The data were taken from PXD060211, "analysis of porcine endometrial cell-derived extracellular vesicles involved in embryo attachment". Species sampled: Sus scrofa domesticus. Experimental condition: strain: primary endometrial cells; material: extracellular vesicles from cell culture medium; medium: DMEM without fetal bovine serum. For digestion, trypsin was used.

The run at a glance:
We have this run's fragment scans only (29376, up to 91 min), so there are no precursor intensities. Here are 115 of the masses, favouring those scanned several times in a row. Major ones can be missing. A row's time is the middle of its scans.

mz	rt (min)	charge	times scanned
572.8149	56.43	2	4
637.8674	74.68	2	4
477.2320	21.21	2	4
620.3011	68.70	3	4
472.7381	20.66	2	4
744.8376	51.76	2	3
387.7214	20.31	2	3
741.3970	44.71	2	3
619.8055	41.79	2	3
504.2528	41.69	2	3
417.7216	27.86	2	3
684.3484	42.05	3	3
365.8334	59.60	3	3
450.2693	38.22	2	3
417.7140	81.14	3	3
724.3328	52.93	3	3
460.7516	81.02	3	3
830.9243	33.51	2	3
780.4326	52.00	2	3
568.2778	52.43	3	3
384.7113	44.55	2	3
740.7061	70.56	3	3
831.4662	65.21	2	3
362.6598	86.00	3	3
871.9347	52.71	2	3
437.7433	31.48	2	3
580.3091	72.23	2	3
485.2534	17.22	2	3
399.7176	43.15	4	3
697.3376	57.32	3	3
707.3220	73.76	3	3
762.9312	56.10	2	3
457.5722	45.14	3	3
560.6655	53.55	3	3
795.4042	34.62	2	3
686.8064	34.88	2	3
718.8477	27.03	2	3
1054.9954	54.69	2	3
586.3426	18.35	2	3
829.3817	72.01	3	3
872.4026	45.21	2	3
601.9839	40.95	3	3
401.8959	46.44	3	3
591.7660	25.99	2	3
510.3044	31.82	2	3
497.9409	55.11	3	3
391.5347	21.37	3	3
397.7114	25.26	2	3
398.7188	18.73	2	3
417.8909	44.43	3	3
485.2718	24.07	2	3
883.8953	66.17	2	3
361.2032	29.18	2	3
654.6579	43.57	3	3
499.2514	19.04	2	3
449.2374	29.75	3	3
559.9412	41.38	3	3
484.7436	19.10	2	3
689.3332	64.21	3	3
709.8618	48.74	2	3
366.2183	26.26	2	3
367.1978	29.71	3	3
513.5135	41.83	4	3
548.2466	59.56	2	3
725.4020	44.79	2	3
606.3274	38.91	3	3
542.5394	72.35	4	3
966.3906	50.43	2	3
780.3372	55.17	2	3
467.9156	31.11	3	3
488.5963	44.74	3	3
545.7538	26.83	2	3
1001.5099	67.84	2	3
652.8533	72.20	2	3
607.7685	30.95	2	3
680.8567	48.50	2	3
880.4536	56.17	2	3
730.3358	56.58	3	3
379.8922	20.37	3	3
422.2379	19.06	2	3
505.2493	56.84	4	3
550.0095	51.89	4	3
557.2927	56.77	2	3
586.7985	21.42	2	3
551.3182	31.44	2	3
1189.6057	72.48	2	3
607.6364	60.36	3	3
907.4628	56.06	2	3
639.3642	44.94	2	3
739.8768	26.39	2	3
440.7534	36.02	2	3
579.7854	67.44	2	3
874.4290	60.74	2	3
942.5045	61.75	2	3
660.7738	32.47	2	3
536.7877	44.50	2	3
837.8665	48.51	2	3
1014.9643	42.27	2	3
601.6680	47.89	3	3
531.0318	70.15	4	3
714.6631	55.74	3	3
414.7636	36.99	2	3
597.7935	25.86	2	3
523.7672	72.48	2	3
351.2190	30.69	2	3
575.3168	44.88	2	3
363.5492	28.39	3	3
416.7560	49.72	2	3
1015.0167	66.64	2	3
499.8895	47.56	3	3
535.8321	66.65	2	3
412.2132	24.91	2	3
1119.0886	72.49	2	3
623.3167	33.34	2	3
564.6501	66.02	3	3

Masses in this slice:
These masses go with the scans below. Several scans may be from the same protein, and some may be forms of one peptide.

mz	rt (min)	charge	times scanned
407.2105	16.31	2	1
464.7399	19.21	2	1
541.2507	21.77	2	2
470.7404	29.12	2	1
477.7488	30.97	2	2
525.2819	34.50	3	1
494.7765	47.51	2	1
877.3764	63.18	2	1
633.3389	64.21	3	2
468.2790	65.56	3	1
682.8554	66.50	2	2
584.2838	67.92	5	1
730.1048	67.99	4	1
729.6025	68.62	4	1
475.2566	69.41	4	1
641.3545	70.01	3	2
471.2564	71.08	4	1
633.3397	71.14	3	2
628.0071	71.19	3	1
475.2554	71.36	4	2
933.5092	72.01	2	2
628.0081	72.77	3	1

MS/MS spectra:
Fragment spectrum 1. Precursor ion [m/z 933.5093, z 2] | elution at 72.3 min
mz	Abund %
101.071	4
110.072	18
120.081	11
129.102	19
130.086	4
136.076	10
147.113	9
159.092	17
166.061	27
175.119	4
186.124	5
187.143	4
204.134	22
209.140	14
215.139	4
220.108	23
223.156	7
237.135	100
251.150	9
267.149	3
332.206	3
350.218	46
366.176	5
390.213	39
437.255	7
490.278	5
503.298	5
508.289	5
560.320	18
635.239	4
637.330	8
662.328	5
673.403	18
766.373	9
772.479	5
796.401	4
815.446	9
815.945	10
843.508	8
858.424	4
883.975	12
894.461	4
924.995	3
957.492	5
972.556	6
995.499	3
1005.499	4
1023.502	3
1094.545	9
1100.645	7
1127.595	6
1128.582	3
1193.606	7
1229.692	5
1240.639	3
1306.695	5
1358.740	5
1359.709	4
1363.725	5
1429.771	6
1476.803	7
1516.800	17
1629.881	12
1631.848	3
Peak labels: [(237.135, "b2"), (350.218, "b3"), (390.213, "y3"), (204.134, "y2"), (129.102, "y1-H2O"), (673.403, "y6"), (110.072, "imm(H)"), (560.320, "y5"), (159.092, "imm(W)"), (1516.800, "y14"), (209.140, "a2"), (883.975, "y16++"), (1629.881, "y15"), (815.945, "y15++ isotope"), (815.446, "y15++"), (766.373, "b7"), (147.113, "y1"), (251.150, "int. HL"), (1094.545, "b10"), (843.508, "y8"), (637.330, "b6"), (223.156, "int. HL-CO"), (1100.645, "y10"), (1193.606, "b11"), (1476.803, "b14"), (437.255, "b4"), (972.556, "y9"), (1429.771, "y13"), (1229.692, "y11"), (503.298, "y4"), (508.289, "b5"), (1363.725, "b13"), (1306.695, "b12"), (490.278, "b5-H2O"), (1358.740, "y12"), (772.479, "y7"), (186.124, "y2-H2O"), (894.461, "b8"), (130.086, "y1-NH3"), (1005.499, "b9-H2O"), (924.995, "p-NH3++"), (1023.502, "b9"), (332.206, "b3-H2O")]
Call: VHLSAEEKEAVLGLWGK (prob. 99%)

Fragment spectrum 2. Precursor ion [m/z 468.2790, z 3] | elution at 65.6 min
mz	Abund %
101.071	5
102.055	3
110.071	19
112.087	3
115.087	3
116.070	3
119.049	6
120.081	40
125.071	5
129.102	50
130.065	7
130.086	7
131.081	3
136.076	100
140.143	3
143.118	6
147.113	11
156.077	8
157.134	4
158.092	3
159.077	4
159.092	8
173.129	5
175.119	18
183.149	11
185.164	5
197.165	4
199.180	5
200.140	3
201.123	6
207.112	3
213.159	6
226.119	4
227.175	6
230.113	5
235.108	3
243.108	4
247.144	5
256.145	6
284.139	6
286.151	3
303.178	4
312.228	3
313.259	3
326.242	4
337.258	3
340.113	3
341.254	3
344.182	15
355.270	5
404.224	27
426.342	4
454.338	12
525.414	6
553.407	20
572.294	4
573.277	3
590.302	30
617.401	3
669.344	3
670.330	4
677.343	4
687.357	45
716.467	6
Peak labels: [(136.076, "imm(Y)"), (687.357, "y5"), (590.302, "y4"), (404.224, "y3"), (553.407, "b5"), (175.119, "y1"), (344.182, "y5++"), (454.338, "b4"), (159.092, "imm(W)"), (256.145, "int. PW-CO"), (525.414, "a5"), (284.139, "int. PW"), (227.175, "int. LL"), (716.467, "b6"), (213.159, "int. LV"), (230.113, "int. TQ"), (185.164, "int. LV-CO"), (199.180, "int. LL-CO"), (355.270, "b3"), (101.071, "imm(Q)"), (670.330, "y5-NH3"), (426.342, "a4"), (303.178, "y2"), (572.294, "y4-H2O"), (326.242, "int. LLV"), (312.228, "int. LVV"), (573.277, "y4-NH3"), (112.087, "imm(R-NH3)"), (337.258, "b3-H2O"), (158.092, "y1-NH3"), (286.151, "y2-NH3"), (669.344, "y5-H2O")]
Call: KLLVVYPWTQR (prob. 99%)

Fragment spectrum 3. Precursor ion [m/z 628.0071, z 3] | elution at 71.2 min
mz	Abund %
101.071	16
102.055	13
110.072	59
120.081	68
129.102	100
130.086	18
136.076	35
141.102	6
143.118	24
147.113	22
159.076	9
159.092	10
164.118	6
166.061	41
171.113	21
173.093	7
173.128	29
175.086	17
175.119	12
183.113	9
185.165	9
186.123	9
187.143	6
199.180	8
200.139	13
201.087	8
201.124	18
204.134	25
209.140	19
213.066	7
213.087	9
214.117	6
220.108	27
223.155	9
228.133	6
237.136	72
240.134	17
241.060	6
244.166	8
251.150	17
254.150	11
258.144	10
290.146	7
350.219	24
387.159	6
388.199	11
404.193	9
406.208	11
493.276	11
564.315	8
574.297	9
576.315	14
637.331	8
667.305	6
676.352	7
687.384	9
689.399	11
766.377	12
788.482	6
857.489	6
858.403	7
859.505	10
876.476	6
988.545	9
Relative to scan 1, this peptide measures about 16.00 Da heavier. Shared peaks include scan 1's b2, b3, b6, b7, y1 and y2. Moved by the same mass: scan 1's y3 to 406.208, y5 to 576.315, y6 to 689.399, y8 to 859.505, y9 to 988.545.
Peak labels: [(129.102, "y1-H2O"), (237.136, "b2"), (110.072, "imm(H)"), (204.134, "y2"), (350.219, "b3"), (147.113, "y1"), (209.140, "a2"), (130.086, "y1-NH3"), (576.315, "y5"), (102.055, "imm(E)"), (766.377, "b7"), (406.208, "y3"), (388.199, "y3-H2O"), (689.399, "y6"), (859.505, "y8"), (159.092, "imm(W)"), (186.123, "y2-H2O"), (988.545, "y9"), (637.331, "b6")]
Call: VHLSAEEKEAVLGLW[Oxidation]GK (prob. 90%)

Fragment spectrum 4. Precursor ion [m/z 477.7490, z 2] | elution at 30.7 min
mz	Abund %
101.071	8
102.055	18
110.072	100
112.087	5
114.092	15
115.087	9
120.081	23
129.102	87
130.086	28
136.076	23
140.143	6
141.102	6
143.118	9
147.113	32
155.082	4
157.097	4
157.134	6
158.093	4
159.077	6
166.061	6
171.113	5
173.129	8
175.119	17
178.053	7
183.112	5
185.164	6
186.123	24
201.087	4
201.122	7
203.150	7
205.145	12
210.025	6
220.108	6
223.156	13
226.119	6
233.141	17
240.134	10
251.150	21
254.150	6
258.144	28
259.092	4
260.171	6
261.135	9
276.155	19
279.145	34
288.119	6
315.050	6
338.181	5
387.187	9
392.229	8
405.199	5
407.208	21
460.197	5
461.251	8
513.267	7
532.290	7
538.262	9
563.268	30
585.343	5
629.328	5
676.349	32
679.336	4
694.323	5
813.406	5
Peak labels: [(110.072, "imm(H)"), (129.102, "y1-H2O"), (279.145, "b2"), (147.113, "y1"), (676.349, "y6"), (563.268, "y5"), (258.144, "y2-H2O"), (130.086, "y1-NH3"), (251.150, "a2"), (407.208, "y7++"), (276.155, "y2"), (102.055, "imm(E)"), (114.092, "a1"), (240.134, "b4++"), (261.135, "b2-H2O"), (387.187, "y3-H2O"), (461.251, "b4-H2O"), (173.129, "int. LS-CO"), (392.229, "b3"), (532.290, "b5-H2O"), (201.122, "int. LS"), (159.077, "int. SA"), (288.119, "int. SAE"), (813.406, "y7"), (338.181, "int. HLS"), (405.199, "y3"), (183.112, "int. LS-H2O"), (201.087, "int. AE"), (679.336, "b6"), (259.092, "int. EE")]
Call: [Acetyl]-VHLSAEEK (prob. 99%)

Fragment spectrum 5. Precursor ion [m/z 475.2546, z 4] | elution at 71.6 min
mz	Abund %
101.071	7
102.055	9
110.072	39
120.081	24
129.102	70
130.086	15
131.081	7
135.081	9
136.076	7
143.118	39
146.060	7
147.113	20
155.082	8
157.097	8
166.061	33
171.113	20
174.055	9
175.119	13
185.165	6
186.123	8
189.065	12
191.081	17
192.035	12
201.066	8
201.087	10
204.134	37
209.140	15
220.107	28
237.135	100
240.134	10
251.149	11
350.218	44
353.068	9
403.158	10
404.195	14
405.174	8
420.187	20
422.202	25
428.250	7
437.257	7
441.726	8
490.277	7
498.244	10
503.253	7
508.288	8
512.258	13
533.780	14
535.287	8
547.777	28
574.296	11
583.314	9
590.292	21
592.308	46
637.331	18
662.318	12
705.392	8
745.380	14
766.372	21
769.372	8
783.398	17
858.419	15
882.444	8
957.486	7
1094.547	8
Against scan 1, this peptide measures about 31.99 Da heavier. The peaks in common include scan 1's b2, b3, b5, b6, b7, b10, y1 and y2. Moved by the same mass: scan 1's y3 to 422.202, y4 to 535.287, y5 to 592.308, y6 to 705.392.
Peak labels: [(237.135, "b2"), (129.102, "y1-H2O"), (592.308, "y5"), (350.218, "b3"), (143.118, "int. AV-CO"), (110.072, "imm(H)"), (204.134, "y2"), (547.777, "b10++"), (422.202, "y3"), (766.372, "b7"), (147.113, "y1"), (171.113, "int. AV"), (637.331, "b6"), (209.140, "a2"), (130.086, "y1-NH3"), (404.195, "y3-H2O"), (512.258, "b9++"), (251.149, "int. HL"), (201.087, "int. AE"), (102.055, "imm(E)"), (405.174, "y3-NH3"), (186.123, "y2-H2O"), (535.287, "y4"), (705.392, "y6"), (1094.547, "b10"), (508.288, "b5"), (490.277, "b5-H2O"), (428.250, "int. KEAV"), (503.253, "b9-H2O++")]
Call: VHLSAEEKEAVLGLW[Dioxidation]GK (prob. 90%)

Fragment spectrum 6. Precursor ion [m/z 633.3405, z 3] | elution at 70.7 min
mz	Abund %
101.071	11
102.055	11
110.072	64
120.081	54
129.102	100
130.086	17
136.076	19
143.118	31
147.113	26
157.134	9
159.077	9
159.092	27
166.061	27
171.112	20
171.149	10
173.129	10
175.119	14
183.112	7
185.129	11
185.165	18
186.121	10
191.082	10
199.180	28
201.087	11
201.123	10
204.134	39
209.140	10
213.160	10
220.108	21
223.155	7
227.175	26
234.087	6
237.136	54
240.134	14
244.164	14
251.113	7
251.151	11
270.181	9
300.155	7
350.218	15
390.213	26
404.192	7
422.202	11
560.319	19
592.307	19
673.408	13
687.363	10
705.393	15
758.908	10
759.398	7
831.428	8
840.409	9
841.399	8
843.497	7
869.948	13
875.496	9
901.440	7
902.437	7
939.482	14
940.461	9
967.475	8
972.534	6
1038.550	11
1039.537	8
Same neutral mass as scan 5, at another charge. Recurring here: that scan's b2, b3, y1, y2, y3, y5 and y6.
Peak labels: [(129.102, "y1-H2O"), (110.072, "imm(H)"), (237.136, "b2"), (204.134, "y2"), (159.092, "imm(W)"), (147.113, "y1"), (592.307, "y5"), (130.086, "y1-NH3"), (705.393, "y6"), (350.218, "b3"), (102.055, "imm(E)"), (422.202, "y3"), (209.140, "a2"), (186.121, "y2-H2O"), (875.496, "y8"), (270.181, "int. VLG"), (404.192, "y3-H2O"), (300.155, "int. EAV")]
Call: VHLSAEEKEAVLGLW[Dioxidation]GK (prob. 85%)

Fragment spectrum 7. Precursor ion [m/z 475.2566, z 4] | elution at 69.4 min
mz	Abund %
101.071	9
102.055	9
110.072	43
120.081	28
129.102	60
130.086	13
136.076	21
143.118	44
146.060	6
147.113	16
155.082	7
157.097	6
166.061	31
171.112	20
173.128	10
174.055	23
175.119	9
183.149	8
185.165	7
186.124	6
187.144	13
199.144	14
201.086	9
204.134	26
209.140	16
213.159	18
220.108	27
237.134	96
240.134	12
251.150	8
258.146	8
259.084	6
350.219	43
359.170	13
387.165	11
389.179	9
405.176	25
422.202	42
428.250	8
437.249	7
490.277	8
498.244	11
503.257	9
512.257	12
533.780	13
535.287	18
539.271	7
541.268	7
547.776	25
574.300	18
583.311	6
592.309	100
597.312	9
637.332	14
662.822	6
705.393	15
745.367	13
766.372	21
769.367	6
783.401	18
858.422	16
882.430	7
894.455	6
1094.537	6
Same neutral mass as scan 6, at another charge. The peaks in common include that scan's b2, b3, y1, y2, y3, y5 and y6.
Peak labels: [(592.309, "y5"), (237.134, "b2"), (129.102, "y1-H2O"), (143.118, "int. AV-CO"), (110.072, "imm(H)"), (350.219, "b3"), (422.202, "y3"), (204.134, "y2"), (405.176, "y3-NH3"), (547.776, "b10++"), (766.372, "b7"), (171.112, "int. AV"), (213.159, "int. VL"), (535.287, "y4"), (147.113, "y1"), (209.140, "a2"), (705.393, "y6"), (637.332, "b6"), (130.086, "y1-NH3"), (240.134, "int. EK-H2O"), (512.257, "b9++"), (389.179, "int. GLW[Dioxidation]"), (597.312, "b11++"), (102.055, "imm(E)"), (503.257, "b9-H2O++"), (201.086, "int. AE"), (251.150, "int. HL"), (428.250, "int. KEAV"), (258.146, "int. EK"), (490.277, "b5-H2O"), (185.165, "int. VL-CO"), (437.249, "b4"), (186.124, "y2-H2O"), (1094.537, "b10")]
Call: VHLSAEEKEAVLGLW[Dioxidation]GK (prob. 90%)

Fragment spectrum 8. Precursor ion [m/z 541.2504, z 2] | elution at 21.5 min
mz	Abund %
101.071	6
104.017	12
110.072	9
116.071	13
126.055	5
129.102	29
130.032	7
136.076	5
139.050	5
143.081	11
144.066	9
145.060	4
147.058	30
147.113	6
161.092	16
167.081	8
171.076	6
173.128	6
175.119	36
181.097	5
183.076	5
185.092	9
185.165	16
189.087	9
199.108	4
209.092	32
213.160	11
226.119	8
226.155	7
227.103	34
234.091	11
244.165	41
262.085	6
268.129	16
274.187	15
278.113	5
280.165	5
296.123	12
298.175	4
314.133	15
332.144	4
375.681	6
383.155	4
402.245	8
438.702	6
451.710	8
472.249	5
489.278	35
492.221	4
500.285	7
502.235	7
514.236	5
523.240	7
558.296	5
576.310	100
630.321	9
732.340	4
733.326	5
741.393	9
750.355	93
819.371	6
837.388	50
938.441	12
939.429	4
Peak labels: [(576.310, "y5"), (750.355, "y6"), (837.388, "y7"), (175.119, "y1"), (489.278, "y4"), (227.103, "b2-H2O"), (161.092, "int. TS-CO"), (314.133, "b3-H2O"), (274.187, "y2"), (116.071, "a1"), (938.441, "y8"), (234.091, "int. SC[+71.0371]-CO"), (144.066, "b1"), (189.087, "int. TS"), (402.245, "y3"), (375.681, "y6++"), (262.085, "int. SC[+71.0371]"), (171.076, "int. TS-H2O"), (101.071, "imm(Q)"), (819.371, "y7-H2O"), (558.296, "y5-H2O"), (733.326, "y6-NH3"), (472.249, "y4-NH3"), (332.144, "b3"), (732.340, "y6-H2O")]
Call: [+42.0106]-TTSC[+71.0371]SSQVR (prob. 90%)

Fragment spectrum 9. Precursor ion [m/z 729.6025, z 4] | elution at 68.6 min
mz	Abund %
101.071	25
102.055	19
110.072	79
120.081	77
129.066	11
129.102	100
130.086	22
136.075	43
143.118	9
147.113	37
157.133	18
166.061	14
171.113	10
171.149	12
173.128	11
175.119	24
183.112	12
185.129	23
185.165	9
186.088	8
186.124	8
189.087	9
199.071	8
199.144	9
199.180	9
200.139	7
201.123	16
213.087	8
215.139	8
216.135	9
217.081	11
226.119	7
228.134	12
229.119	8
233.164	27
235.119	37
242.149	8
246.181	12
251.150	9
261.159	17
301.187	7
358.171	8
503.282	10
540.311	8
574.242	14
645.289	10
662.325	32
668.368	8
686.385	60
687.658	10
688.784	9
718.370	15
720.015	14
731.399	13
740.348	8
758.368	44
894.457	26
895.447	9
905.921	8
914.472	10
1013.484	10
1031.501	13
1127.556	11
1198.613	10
Peak labels: [(129.102, "y1-H2O"), (110.072, "imm(H)"), (120.081, "imm(F)"), (758.368, "b7"), (136.075, "imm(Y)"), (147.113, "y1"), (894.457, "y7"), (101.071, "imm(Q)"), (185.129, "b2"), (130.086, "y1-NH3"), (102.055, "imm(E)"), (157.133, "a2"), (720.015, "y17+++"), (731.399, "y6"), (246.181, "y2"), (687.658, "y16+++"), (503.282, "y4"), (358.171, "int. DKN"), (905.921, "y14++")]
Call: LATDKNDPHLC[+71.0371]DFIETHYLDEQVK (prob. 90%)

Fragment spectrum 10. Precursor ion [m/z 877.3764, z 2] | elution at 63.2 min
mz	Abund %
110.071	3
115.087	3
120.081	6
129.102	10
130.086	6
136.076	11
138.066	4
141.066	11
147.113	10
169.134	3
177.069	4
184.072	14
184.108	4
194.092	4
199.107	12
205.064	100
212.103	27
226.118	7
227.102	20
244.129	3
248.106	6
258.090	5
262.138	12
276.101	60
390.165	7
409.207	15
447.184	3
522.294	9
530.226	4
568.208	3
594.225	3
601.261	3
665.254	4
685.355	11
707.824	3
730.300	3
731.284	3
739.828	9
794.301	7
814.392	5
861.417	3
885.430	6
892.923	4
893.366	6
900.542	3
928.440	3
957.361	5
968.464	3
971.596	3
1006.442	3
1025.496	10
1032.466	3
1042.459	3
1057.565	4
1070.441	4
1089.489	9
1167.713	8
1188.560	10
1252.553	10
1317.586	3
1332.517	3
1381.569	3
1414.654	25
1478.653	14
Peak labels: [(205.064, "b2"), (276.101, "b3"), (212.103, "b3-CH4SO"), (1414.654, "y12-CH4SO"), (227.102, "int. PE"), (409.207, "y3"), (1478.653, "y12"), (199.107, "int. PE-CO"), (262.138, "y2"), (685.355, "y5"), (141.066, "b2-CH4SO"), (136.076, "imm(Y)"), (1188.560, "y10-CH4SO"), (147.113, "y1"), (129.102, "y1-H2O"), (1252.553, "y10"), (1025.496, "y9-CH4SO"), (739.828, "y12++"), (522.294, "y4"), (1089.489, "y9"), (226.118, "int. GAP"), (390.165, "int. PEY"), (248.106, "a3"), (885.430, "y7"), (120.081, "imm(F)"), (130.086, "y1-NH3"), (814.392, "y6"), (258.090, "b3-H2O"), (665.254, "b6"), (177.069, "a2"), (968.464, "y8-CH4SO"), (594.225, "int. PEYGM[Oxidation]"), (707.824, "y12-CH4SO++"), (601.261, "b6-CH4SO"), (244.129, "y2-H2O"), (447.184, "int. PEYG"), (1032.466, "y8")]
Call: M[Oxidation]GAPEYGM[Oxidation]AEYLFDK (prob. 99%)

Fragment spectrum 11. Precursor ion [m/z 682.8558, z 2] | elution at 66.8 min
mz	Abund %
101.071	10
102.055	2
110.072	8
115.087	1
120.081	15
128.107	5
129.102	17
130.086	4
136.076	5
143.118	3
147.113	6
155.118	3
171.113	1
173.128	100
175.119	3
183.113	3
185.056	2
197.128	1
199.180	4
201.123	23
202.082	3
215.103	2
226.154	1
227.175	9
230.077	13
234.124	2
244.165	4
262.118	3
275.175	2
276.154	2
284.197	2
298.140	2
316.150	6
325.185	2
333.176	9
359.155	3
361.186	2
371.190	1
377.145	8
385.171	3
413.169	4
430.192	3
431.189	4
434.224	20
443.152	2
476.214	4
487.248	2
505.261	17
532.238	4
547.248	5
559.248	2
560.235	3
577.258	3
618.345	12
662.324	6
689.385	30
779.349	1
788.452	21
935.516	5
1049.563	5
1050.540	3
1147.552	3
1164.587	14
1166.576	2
Peak labels: [(173.128, "a2"), (689.385, "y7"), (201.123, "b2"), (788.452, "y8"), (434.224, "y4"), (129.102, "y1-H2O"), (505.261, "y5"), (120.081, "imm(F)"), (1164.587, "y11"), (230.077, "int. DN"), (618.345, "y6"), (333.176, "y3"), (377.145, "int. DNF"), (147.113, "y1"), (316.150, "b3"), (1049.563, "y10"), (935.516, "y9"), (476.214, "int. VDNF"), (413.169, "b4-NH3"), (130.086, "y1-NH3"), (577.258, "b5"), (430.192, "b4"), (183.113, "b2-H2O"), (262.118, "int. NF"), (560.235, "b5-NH3"), (359.155, "int. ATGE"), (1147.552, "y11-NH3"), (202.082, "int. DN-CO"), (143.118, "int. VA-CO"), (276.154, "y2"), (284.197, "int. VAL"), (487.248, "y5-H2O"), (298.140, "b3-H2O"), (559.248, "b5-H2O"), (215.103, "int. VD"), (361.186, "int. NFV"), (102.055, "imm(E)"), (234.124, "int. NF-CO"), (171.113, "int. VA")]
Call: TVDNFVALATGEK (prob. 99%)

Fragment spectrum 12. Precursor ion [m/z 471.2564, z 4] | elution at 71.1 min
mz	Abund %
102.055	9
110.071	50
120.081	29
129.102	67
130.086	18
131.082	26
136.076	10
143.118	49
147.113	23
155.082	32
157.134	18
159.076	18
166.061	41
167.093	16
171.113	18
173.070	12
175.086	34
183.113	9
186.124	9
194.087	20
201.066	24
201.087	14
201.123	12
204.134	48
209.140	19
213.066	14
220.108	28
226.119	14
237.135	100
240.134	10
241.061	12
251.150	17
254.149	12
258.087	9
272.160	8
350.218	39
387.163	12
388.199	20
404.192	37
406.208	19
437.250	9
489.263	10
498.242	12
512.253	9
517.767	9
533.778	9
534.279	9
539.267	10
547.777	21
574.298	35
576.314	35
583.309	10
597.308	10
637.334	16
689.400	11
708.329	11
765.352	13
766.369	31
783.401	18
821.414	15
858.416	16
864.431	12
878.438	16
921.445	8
Same neutral mass as scan 3, at another charge and at about the same time. The peaks in common include that scan's b3, b6, b7, y1, y2, y3, y5 and y6.
Peak labels: [(237.135, "b2"), (129.102, "y1-H2O"), (110.071, "imm(H)"), (204.134, "y2"), (350.218, "b3"), (576.314, "y5"), (766.369, "b7"), (147.113, "y1"), (547.777, "b10++"), (388.199, "y3-H2O"), (209.140, "a2"), (406.208, "y3"), (130.086, "y1-NH3"), (637.334, "b6"), (254.149, "int. LSA-H2O"), (689.400, "y6"), (597.308, "b11++"), (539.267, "b10-NH3++"), (102.055, "imm(E)"), (512.253, "b9++"), (186.124, "y2-H2O"), (437.250, "b4"), (272.160, "int. LSA")]
Call: VHLSAEEKEAVLGLW[Oxidation]GK (prob. 90%)

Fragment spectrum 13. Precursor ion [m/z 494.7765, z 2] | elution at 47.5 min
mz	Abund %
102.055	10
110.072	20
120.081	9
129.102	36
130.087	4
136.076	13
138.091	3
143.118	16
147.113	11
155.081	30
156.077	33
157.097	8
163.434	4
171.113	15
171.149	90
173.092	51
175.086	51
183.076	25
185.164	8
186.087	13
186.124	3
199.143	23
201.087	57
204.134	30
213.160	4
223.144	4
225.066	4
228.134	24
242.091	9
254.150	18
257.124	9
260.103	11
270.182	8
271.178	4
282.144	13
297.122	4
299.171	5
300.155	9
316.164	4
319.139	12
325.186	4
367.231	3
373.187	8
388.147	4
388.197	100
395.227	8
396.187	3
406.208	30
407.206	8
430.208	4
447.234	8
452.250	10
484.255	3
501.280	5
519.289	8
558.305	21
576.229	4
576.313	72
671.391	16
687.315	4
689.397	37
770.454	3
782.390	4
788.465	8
Compared with scan 12, the neutral mass is about 893.46 Da lighter. Recurring here: scan 12's y1, y2, y3, y5 and y6.
Peak labels: [(388.197, "y3-H2O"), (576.313, "y5"), (201.087, "b2"), (173.092, "a2"), (689.397, "y6"), (129.102, "y1-H2O"), (204.134, "y2"), (406.208, "y3"), (183.076, "b2-H2O"), (282.144, "b3-H2O"), (147.113, "y1"), (452.250, "b5-H2O"), (102.055, "a1"), (300.155, "b3"), (395.227, "b4-H2O"), (373.187, "int. GLW[Oxidation]"), (788.465, "y7"), (519.289, "y4"), (270.182, "int. VLG"), (501.280, "y4-H2O"), (430.208, "int. GLW[Oxidation]G"), (130.087, "y1-NH3"), (186.124, "y2-H2O")]
Call: EAVLGLW[Oxidation]GK (prob. 90%)

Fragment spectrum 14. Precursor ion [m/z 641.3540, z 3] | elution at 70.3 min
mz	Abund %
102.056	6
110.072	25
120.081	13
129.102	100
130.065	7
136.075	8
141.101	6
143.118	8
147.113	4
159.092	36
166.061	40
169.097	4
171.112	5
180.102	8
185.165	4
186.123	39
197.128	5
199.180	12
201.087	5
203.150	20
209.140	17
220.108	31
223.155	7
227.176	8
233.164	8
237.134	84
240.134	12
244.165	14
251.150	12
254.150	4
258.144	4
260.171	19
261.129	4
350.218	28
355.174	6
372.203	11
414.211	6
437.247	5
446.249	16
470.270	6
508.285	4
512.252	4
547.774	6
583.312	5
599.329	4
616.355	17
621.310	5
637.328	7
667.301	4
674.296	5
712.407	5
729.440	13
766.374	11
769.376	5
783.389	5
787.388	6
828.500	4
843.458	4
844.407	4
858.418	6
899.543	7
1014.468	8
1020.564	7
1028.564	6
Peak labels: [(237.134, "b2"), (350.218, "b3"), (110.072, "imm(H)"), (209.140, "a2"), (766.374, "b7"), (637.328, "b6"), (102.056, "imm(E)"), (547.774, "b11++"), (437.247, "b4"), (828.500, "y8"), (843.458, "y17++"), (508.285, "b5")]
Call: VHLSAEESAAVLGLQGKVN (prob. 40%)

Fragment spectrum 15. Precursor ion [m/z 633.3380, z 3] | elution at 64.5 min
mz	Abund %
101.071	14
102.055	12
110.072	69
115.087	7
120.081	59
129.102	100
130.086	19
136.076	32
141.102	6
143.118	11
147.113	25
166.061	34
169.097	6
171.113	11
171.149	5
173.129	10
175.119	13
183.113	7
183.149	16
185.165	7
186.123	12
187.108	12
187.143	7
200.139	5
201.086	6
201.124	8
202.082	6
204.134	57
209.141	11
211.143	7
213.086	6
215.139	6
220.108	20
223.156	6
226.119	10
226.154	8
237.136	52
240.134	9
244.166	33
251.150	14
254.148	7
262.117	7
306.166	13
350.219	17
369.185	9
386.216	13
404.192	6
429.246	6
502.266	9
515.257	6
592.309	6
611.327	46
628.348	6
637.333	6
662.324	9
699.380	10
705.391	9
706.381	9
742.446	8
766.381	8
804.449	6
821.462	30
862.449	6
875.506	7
Same neutral mass as scan 5, at another charge, but 7 min earlier. Shared peaks include scan 5's b2, b3, b6, b7, y1, y2, y5 and y6.
Peak labels: [(129.102, "y1-H2O"), (110.072, "imm(H)"), (204.134, "y2"), (237.136, "b2"), (147.113, "y1"), (130.086, "y1-NH3"), (350.219, "b3"), (102.055, "imm(E)"), (187.108, "y2-NH3"), (186.123, "y2-H2O"), (209.141, "a2"), (502.266, "int. LGLW[Dioxidation]"), (705.391, "y6"), (766.381, "b7"), (875.506, "y8"), (592.309, "y5"), (637.333, "b6"), (404.192, "y3-H2O"), (804.449, "y7")]
Call: VHLSAEEKEAVLGLW[Dioxidation]GK (prob. 90%)

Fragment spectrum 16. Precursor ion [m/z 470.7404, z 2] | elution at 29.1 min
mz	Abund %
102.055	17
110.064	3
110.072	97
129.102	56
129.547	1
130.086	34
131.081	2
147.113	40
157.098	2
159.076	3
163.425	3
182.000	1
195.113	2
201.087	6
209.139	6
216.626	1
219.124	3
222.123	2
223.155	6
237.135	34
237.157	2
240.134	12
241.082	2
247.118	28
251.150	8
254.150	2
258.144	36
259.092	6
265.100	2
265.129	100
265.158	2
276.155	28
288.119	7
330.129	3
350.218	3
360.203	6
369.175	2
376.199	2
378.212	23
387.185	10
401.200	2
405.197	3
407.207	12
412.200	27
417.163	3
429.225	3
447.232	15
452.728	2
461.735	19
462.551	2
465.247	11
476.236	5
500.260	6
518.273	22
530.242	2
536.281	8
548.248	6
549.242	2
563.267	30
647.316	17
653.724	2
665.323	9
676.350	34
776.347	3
Compared with scan 4, the neutral mass is about 14.02 Da lighter. Recurring here: scan 4's y1, y2, y3, y5, y6 and y7++. Shifted by that mass: scan 4's b2 to 265.129, b3 to 378.212, b6 to 665.323.
Peak labels: [(265.129, "b2"), (110.072, "imm(H)"), (129.102, "y1-H2O"), (147.113, "y1"), (258.144, "y2-H2O"), (237.135, "a2"), (676.350, "y6"), (130.086, "y1-NH3"), (563.267, "y5"), (247.118, "b2-H2O"), (276.155, "y2"), (378.212, "b3"), (518.273, "b5-H2O"), (461.735, "p-H2O++"), (102.055, "imm(E)"), (647.316, "b6-H2O"), (447.232, "b4-H2O"), (407.207, "y7++"), (465.247, "b4"), (387.185, "y3-H2O"), (665.323, "b6"), (251.150, "int. HL"), (536.281, "b5"), (288.119, "int. SAE"), (360.203, "b3-H2O"), (259.092, "int. EE"), (223.155, "int. HL-CO"), (201.087, "int. AE"), (476.236, "y4"), (159.076, "int. SA"), (405.197, "y3"), (417.163, "int. SAEE"), (350.218, "a3"), (330.129, "int. AEE"), (401.200, "int. LSAE"), (241.082, "int. EE-H2O"), (131.081, "int. SA-CO")]
Call: [Formyl]-VHLSAEEK (prob. 90%)

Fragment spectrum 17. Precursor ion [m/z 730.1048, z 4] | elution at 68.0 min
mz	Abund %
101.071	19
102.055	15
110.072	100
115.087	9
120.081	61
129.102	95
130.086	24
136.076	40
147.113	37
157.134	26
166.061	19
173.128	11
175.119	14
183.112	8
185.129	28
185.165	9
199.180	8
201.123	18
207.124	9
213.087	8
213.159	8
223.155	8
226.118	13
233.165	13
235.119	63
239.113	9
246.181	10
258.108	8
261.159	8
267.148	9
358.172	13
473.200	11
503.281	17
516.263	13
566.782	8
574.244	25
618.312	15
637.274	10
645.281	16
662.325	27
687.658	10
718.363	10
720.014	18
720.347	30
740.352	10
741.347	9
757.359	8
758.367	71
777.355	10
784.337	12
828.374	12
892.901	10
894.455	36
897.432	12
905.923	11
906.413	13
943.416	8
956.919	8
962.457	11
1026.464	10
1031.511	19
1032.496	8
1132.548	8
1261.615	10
Peak labels: [(110.072, "imm(H)"), (129.102, "y1-H2O"), (758.367, "b7"), (235.119, "int. PH"), (120.081, "imm(F)"), (136.076, "imm(Y)"), (147.113, "y1"), (894.455, "y7"), (720.347, "y17+++ isotope"), (185.129, "b2"), (157.134, "a2"), (130.086, "y1-NH3"), (101.071, "imm(Q)"), (1031.511, "y8"), (720.014, "y17+++"), (503.281, "y4"), (102.055, "imm(E)"), (618.312, "y5"), (516.263, "y8++"), (233.165, "int. FI-CO"), (358.172, "int. DKN"), (905.923, "y14++"), (962.457, "y15++"), (473.200, "int. DKND"), (1261.615, "y10"), (246.181, "y2"), (687.658, "y16+++"), (637.274, "int. PHLC[+71.0371]D"), (740.352, "b7-H2O"), (239.113, "int. TH"), (741.347, "b7-NH3"), (207.124, "int. PH-CO"), (1132.548, "y9"), (566.782, "y9++"), (261.159, "int. FI"), (258.108, "int. EQ"), (213.087, "int. DP")]
Call: LATDKNDPHLC[+71.0371]DFIETHYLDEQVK as its M+2 isotope (prob. 90%)

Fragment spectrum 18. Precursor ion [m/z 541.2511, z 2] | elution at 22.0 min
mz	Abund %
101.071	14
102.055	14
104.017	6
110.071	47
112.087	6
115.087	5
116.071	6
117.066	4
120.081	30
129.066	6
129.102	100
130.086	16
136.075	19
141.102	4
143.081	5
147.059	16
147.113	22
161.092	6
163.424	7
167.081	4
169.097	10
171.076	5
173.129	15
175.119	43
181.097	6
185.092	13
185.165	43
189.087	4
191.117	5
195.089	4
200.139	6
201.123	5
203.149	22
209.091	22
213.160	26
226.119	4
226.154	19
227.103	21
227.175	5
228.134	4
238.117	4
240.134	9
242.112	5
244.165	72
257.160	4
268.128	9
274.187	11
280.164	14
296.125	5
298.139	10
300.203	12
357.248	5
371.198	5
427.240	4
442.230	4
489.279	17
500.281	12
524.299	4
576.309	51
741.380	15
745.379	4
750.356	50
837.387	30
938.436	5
Same precursor as scan 8. The peaks in common include scan 8's y1, y2, y4, y5, y6, y7 and y8.
Peak labels: [(576.309, "y5"), (750.356, "y6"), (175.119, "y1"), (837.387, "y7"), (227.103, "b2-H2O"), (489.279, "y4"), (101.071, "imm(Q)"), (274.187, "y2"), (112.087, "imm(R-NH3)"), (116.071, "a1"), (938.436, "y8"), (257.160, "y2-NH3")]
Call: [+42.0106]-TTSC[+71.0371]SSQVR (prob. 90%)

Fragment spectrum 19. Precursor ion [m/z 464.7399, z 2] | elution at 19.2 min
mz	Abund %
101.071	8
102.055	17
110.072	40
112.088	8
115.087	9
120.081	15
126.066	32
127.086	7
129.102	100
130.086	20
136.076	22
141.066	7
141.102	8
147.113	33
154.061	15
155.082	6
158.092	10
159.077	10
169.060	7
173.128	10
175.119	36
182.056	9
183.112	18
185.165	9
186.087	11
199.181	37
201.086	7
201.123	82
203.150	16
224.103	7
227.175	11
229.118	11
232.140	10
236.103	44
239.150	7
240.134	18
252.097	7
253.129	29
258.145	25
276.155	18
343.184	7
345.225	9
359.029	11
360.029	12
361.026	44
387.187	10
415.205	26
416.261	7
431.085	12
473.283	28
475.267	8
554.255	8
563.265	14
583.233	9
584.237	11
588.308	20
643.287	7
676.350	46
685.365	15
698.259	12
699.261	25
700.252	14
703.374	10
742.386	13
Relative to scan 16, the neutral mass is about 12.00 Da lighter. The peaks in common include that scan's y1, y2, y5 and y6. Moved by the same mass: scan 16's b2 to 253.129.
Peak labels: [(129.102, "y1-H2O"), (676.350, "y6"), (110.072, "imm(H)"), (147.113, "y1"), (253.129, "b2"), (415.205, "y7++"), (258.145, "y2-H2O"), (130.086, "y1-NH3"), (276.155, "y2"), (102.055, "imm(E)"), (563.265, "y5"), (387.187, "y3-H2O")]
Call: VH[Oxidation]LSAEEK (prob. 90%)

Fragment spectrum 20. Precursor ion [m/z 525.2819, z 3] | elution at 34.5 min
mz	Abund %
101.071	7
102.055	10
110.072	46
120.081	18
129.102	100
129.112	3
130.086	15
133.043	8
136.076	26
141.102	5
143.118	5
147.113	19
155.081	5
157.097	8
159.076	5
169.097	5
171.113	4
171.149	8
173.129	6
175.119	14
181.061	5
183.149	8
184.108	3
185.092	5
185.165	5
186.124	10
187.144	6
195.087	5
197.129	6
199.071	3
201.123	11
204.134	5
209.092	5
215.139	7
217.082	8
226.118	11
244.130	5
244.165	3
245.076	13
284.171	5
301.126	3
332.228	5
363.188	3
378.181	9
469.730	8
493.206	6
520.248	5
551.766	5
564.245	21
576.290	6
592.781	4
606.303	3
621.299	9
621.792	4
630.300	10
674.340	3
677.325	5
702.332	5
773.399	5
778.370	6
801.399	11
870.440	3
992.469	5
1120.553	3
Peak labels: [(129.102, "y1-H2O"), (564.245, "y5"), (147.113, "y1"), (130.086, "y1-NH3"), (226.118, "b2-H2O"), (186.124, "y2-H2O"), (378.181, "y3"), (493.206, "y4"), (778.370, "y7"), (244.130, "b2"), (204.134, "y2"), (677.325, "y6"), (992.469, "y9"), (1120.553, "y10")]
Call: DKPLKDVTIADC[+71.0371]GK (prob. 90%)

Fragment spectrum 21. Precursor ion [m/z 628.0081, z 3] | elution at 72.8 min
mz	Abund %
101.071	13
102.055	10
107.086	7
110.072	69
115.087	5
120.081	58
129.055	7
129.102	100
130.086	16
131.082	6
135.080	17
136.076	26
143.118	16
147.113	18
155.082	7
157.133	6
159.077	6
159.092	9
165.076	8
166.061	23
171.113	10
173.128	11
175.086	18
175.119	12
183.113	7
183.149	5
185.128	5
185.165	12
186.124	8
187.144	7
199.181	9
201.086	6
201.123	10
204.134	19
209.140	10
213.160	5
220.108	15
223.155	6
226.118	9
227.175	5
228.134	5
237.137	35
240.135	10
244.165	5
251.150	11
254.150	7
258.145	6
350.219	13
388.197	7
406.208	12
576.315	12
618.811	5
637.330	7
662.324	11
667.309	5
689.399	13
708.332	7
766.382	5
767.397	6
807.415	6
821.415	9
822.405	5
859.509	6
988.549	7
Same precursor as scan 3, but 2 min later. Recurring here: scan 3's b7, y1, y2, y3, y5, y6, y8 and y9.
Peak labels: [(129.102, "y1-H2O"), (110.072, "imm(H)"), (237.137, "b2"), (204.134, "y2"), (147.113, "y1"), (130.086, "y1-NH3"), (350.219, "b3"), (689.399, "y6"), (406.208, "y3"), (576.315, "y5"), (209.140, "a2"), (102.055, "imm(E)"), (159.092, "imm(W)"), (186.124, "y2-H2O"), (988.549, "y9"), (637.330, "b6"), (388.197, "y3-H2O"), (859.509, "y8"), (766.382, "b7")]
Call: VHLSAEEKEAVLGLW[Oxidation]GK (prob. 90%)

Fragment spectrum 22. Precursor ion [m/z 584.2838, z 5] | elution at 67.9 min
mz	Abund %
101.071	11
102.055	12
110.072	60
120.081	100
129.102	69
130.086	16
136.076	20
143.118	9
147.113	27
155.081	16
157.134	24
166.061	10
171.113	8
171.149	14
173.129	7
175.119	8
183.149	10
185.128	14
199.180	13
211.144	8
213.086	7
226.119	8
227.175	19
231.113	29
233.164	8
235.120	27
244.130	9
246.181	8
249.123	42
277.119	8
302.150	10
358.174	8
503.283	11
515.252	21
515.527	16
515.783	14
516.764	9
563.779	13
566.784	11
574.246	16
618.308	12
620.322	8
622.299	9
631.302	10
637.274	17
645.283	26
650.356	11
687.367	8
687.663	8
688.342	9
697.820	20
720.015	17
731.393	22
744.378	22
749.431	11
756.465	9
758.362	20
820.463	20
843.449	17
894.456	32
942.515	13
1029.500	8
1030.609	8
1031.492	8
Peak labels: [(120.081, "imm(F)"), (129.102, "y1-H2O"), (110.072, "imm(H)"), (894.456, "y7"), (235.120, "int. PH"), (147.113, "y1"), (157.134, "a2"), (731.393, "y6"), (697.820, "b12++"), (758.362, "b7"), (136.076, "imm(Y)"), (720.015, "y17+++"), (637.274, "int. PHLC[+71.0371]D"), (130.086, "y1-NH3"), (185.128, "b2"), (102.055, "imm(E)"), (618.308, "y5"), (566.784, "y9++"), (503.283, "y4"), (101.071, "imm(Q)"), (631.302, "y10++"), (244.130, "int. DK"), (622.299, "y10-H2O++"), (246.181, "y2"), (687.663, "y16+++"), (358.174, "int. DKN"), (213.086, "int. DP")]
Call: LATDKNDPHLC[+71.0371]DFIETHYLDEQVK as its M+2 isotope (prob. 90%)

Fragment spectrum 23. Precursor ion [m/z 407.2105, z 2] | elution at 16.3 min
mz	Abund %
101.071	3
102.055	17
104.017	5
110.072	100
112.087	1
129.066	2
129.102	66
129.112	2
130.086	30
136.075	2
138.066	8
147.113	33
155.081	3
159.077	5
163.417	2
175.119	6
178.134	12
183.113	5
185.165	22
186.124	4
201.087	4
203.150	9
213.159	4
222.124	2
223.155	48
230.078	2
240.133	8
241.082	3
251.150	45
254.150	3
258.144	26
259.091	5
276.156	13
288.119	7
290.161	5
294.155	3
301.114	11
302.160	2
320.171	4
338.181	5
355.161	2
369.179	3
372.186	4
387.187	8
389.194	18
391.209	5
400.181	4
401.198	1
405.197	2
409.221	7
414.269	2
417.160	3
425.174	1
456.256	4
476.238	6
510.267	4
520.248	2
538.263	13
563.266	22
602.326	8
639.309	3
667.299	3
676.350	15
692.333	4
Relative to scan 19, this peptide measures about 115.06 Da lighter. The peaks in common include scan 19's y1, y2, y5 and y6.
Peak labels: [(110.072, "imm(H)"), (129.102, "y1-H2O"), (223.155, "a2"), (251.150, "b2"), (147.113, "y1"), (130.086, "y1-NH3"), (258.144, "y2-H2O"), (563.266, "y5"), (102.055, "imm(E)"), (676.350, "y6"), (276.156, "y2"), (538.263, "b5"), (387.187, "y3-H2O"), (288.119, "int. SAE"), (409.221, "b4"), (476.238, "y4"), (159.077, "int. SA"), (338.181, "b3"), (259.091, "int. EE"), (391.209, "b4-H2O"), (510.267, "a5"), (201.087, "int. AE"), (320.171, "b3-H2O"), (639.309, "a6"), (241.082, "int. EE-H2O"), (417.160, "int. SAEE"), (667.299, "b6"), (520.248, "b5-H2O"), (405.197, "y3")]
Call: HLSAEEK (prob. 99%)

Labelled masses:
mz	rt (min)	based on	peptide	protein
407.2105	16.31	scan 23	HLSAEEK	HBB (or a close relative)
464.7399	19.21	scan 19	VH[Oxidation]LSAEEK	HBB (or a close relative)
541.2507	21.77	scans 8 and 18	[+42.0106]-TTSC[+71.0371]SSQVR	FTH1
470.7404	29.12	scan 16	[Formyl]-VHLSAEEK	HBB (or a close relative)
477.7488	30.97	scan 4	[Acetyl]-VHLSAEEK	HBB (or a close relative)
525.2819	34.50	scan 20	DKPLKDVTIADC[+71.0371]GK	PPIB
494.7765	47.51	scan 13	EAVLGLW[Oxidation]GK	HBB (or a close relative)
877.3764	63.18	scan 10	M[Oxidation]GAPEYGM[Oxidation]AEYLFDK	FTH1
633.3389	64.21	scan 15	VHLSAEEKEAVLGLW[Dioxidation]GK	HBB (or a close relative)
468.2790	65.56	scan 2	KLLVVYPWTQR	a variant or close relative of HBB
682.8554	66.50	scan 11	TVDNFVALATGEK	PPIB
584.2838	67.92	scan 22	LATDKNDPHLC[+71.0371]DFIETHYLDEQVK as its M+2 isotope	FTH1
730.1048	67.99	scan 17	LATDKNDPHLC[+71.0371]DFIETHYLDEQVK as its M+2 isotope	FTH1
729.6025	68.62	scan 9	LATDKNDPHLC[+71.0371]DFIETHYLDEQVK	FTH1
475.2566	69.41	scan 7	VHLSAEEKEAVLGLW[Dioxidation]GK	HBB (or a close relative)
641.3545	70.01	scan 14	VHLSAEESAAVLGLQGKVN (only a guess)	a variant or close relative of HBB, if the peptide is right
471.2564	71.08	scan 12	VHLSAEEKEAVLGLW[Oxidation]GK	HBB (or a close relative)
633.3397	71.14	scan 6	VHLSAEEKEAVLGLW[Dioxidation]GK	HBB (or a close relative)
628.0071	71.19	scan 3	VHLSAEEKEAVLGLW[Oxidation]GK	HBB (or a close relative)
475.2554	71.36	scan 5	VHLSAEEKEAVLGLW[Dioxidation]GK	HBB (or a close relative)
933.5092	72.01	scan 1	VHLSAEEKEAVLGLWGK	HBB (or a close relative)
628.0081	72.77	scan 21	VHLSAEEKEAVLGLW[Oxidation]GK	HBB (or a close relative)

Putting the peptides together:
- Scans 1, 2, 3, 4, 5, 6, 7, 12, 13, 15, 16, 19, 21 and 23: 5 peptides of Hemoglobin subunit beta (HBB, P02067) or of its close relatives. Scan 14 may belong here too.
- Scans 8, 9, 10, 17, 18 and 22: 3 peptides of Ferritin (FTH1, A0A8D1KMQ5). These scans cover residues 2-10, 128-151 and 166-180 of its 188 residues.
- Scans 11 and 20: 2 peptides of Peptidyl-prolyl cis-trans isomerase (PPIB, A0A286ZW70). These scans cover residues 72-84 and 191-204 of its 216 residues.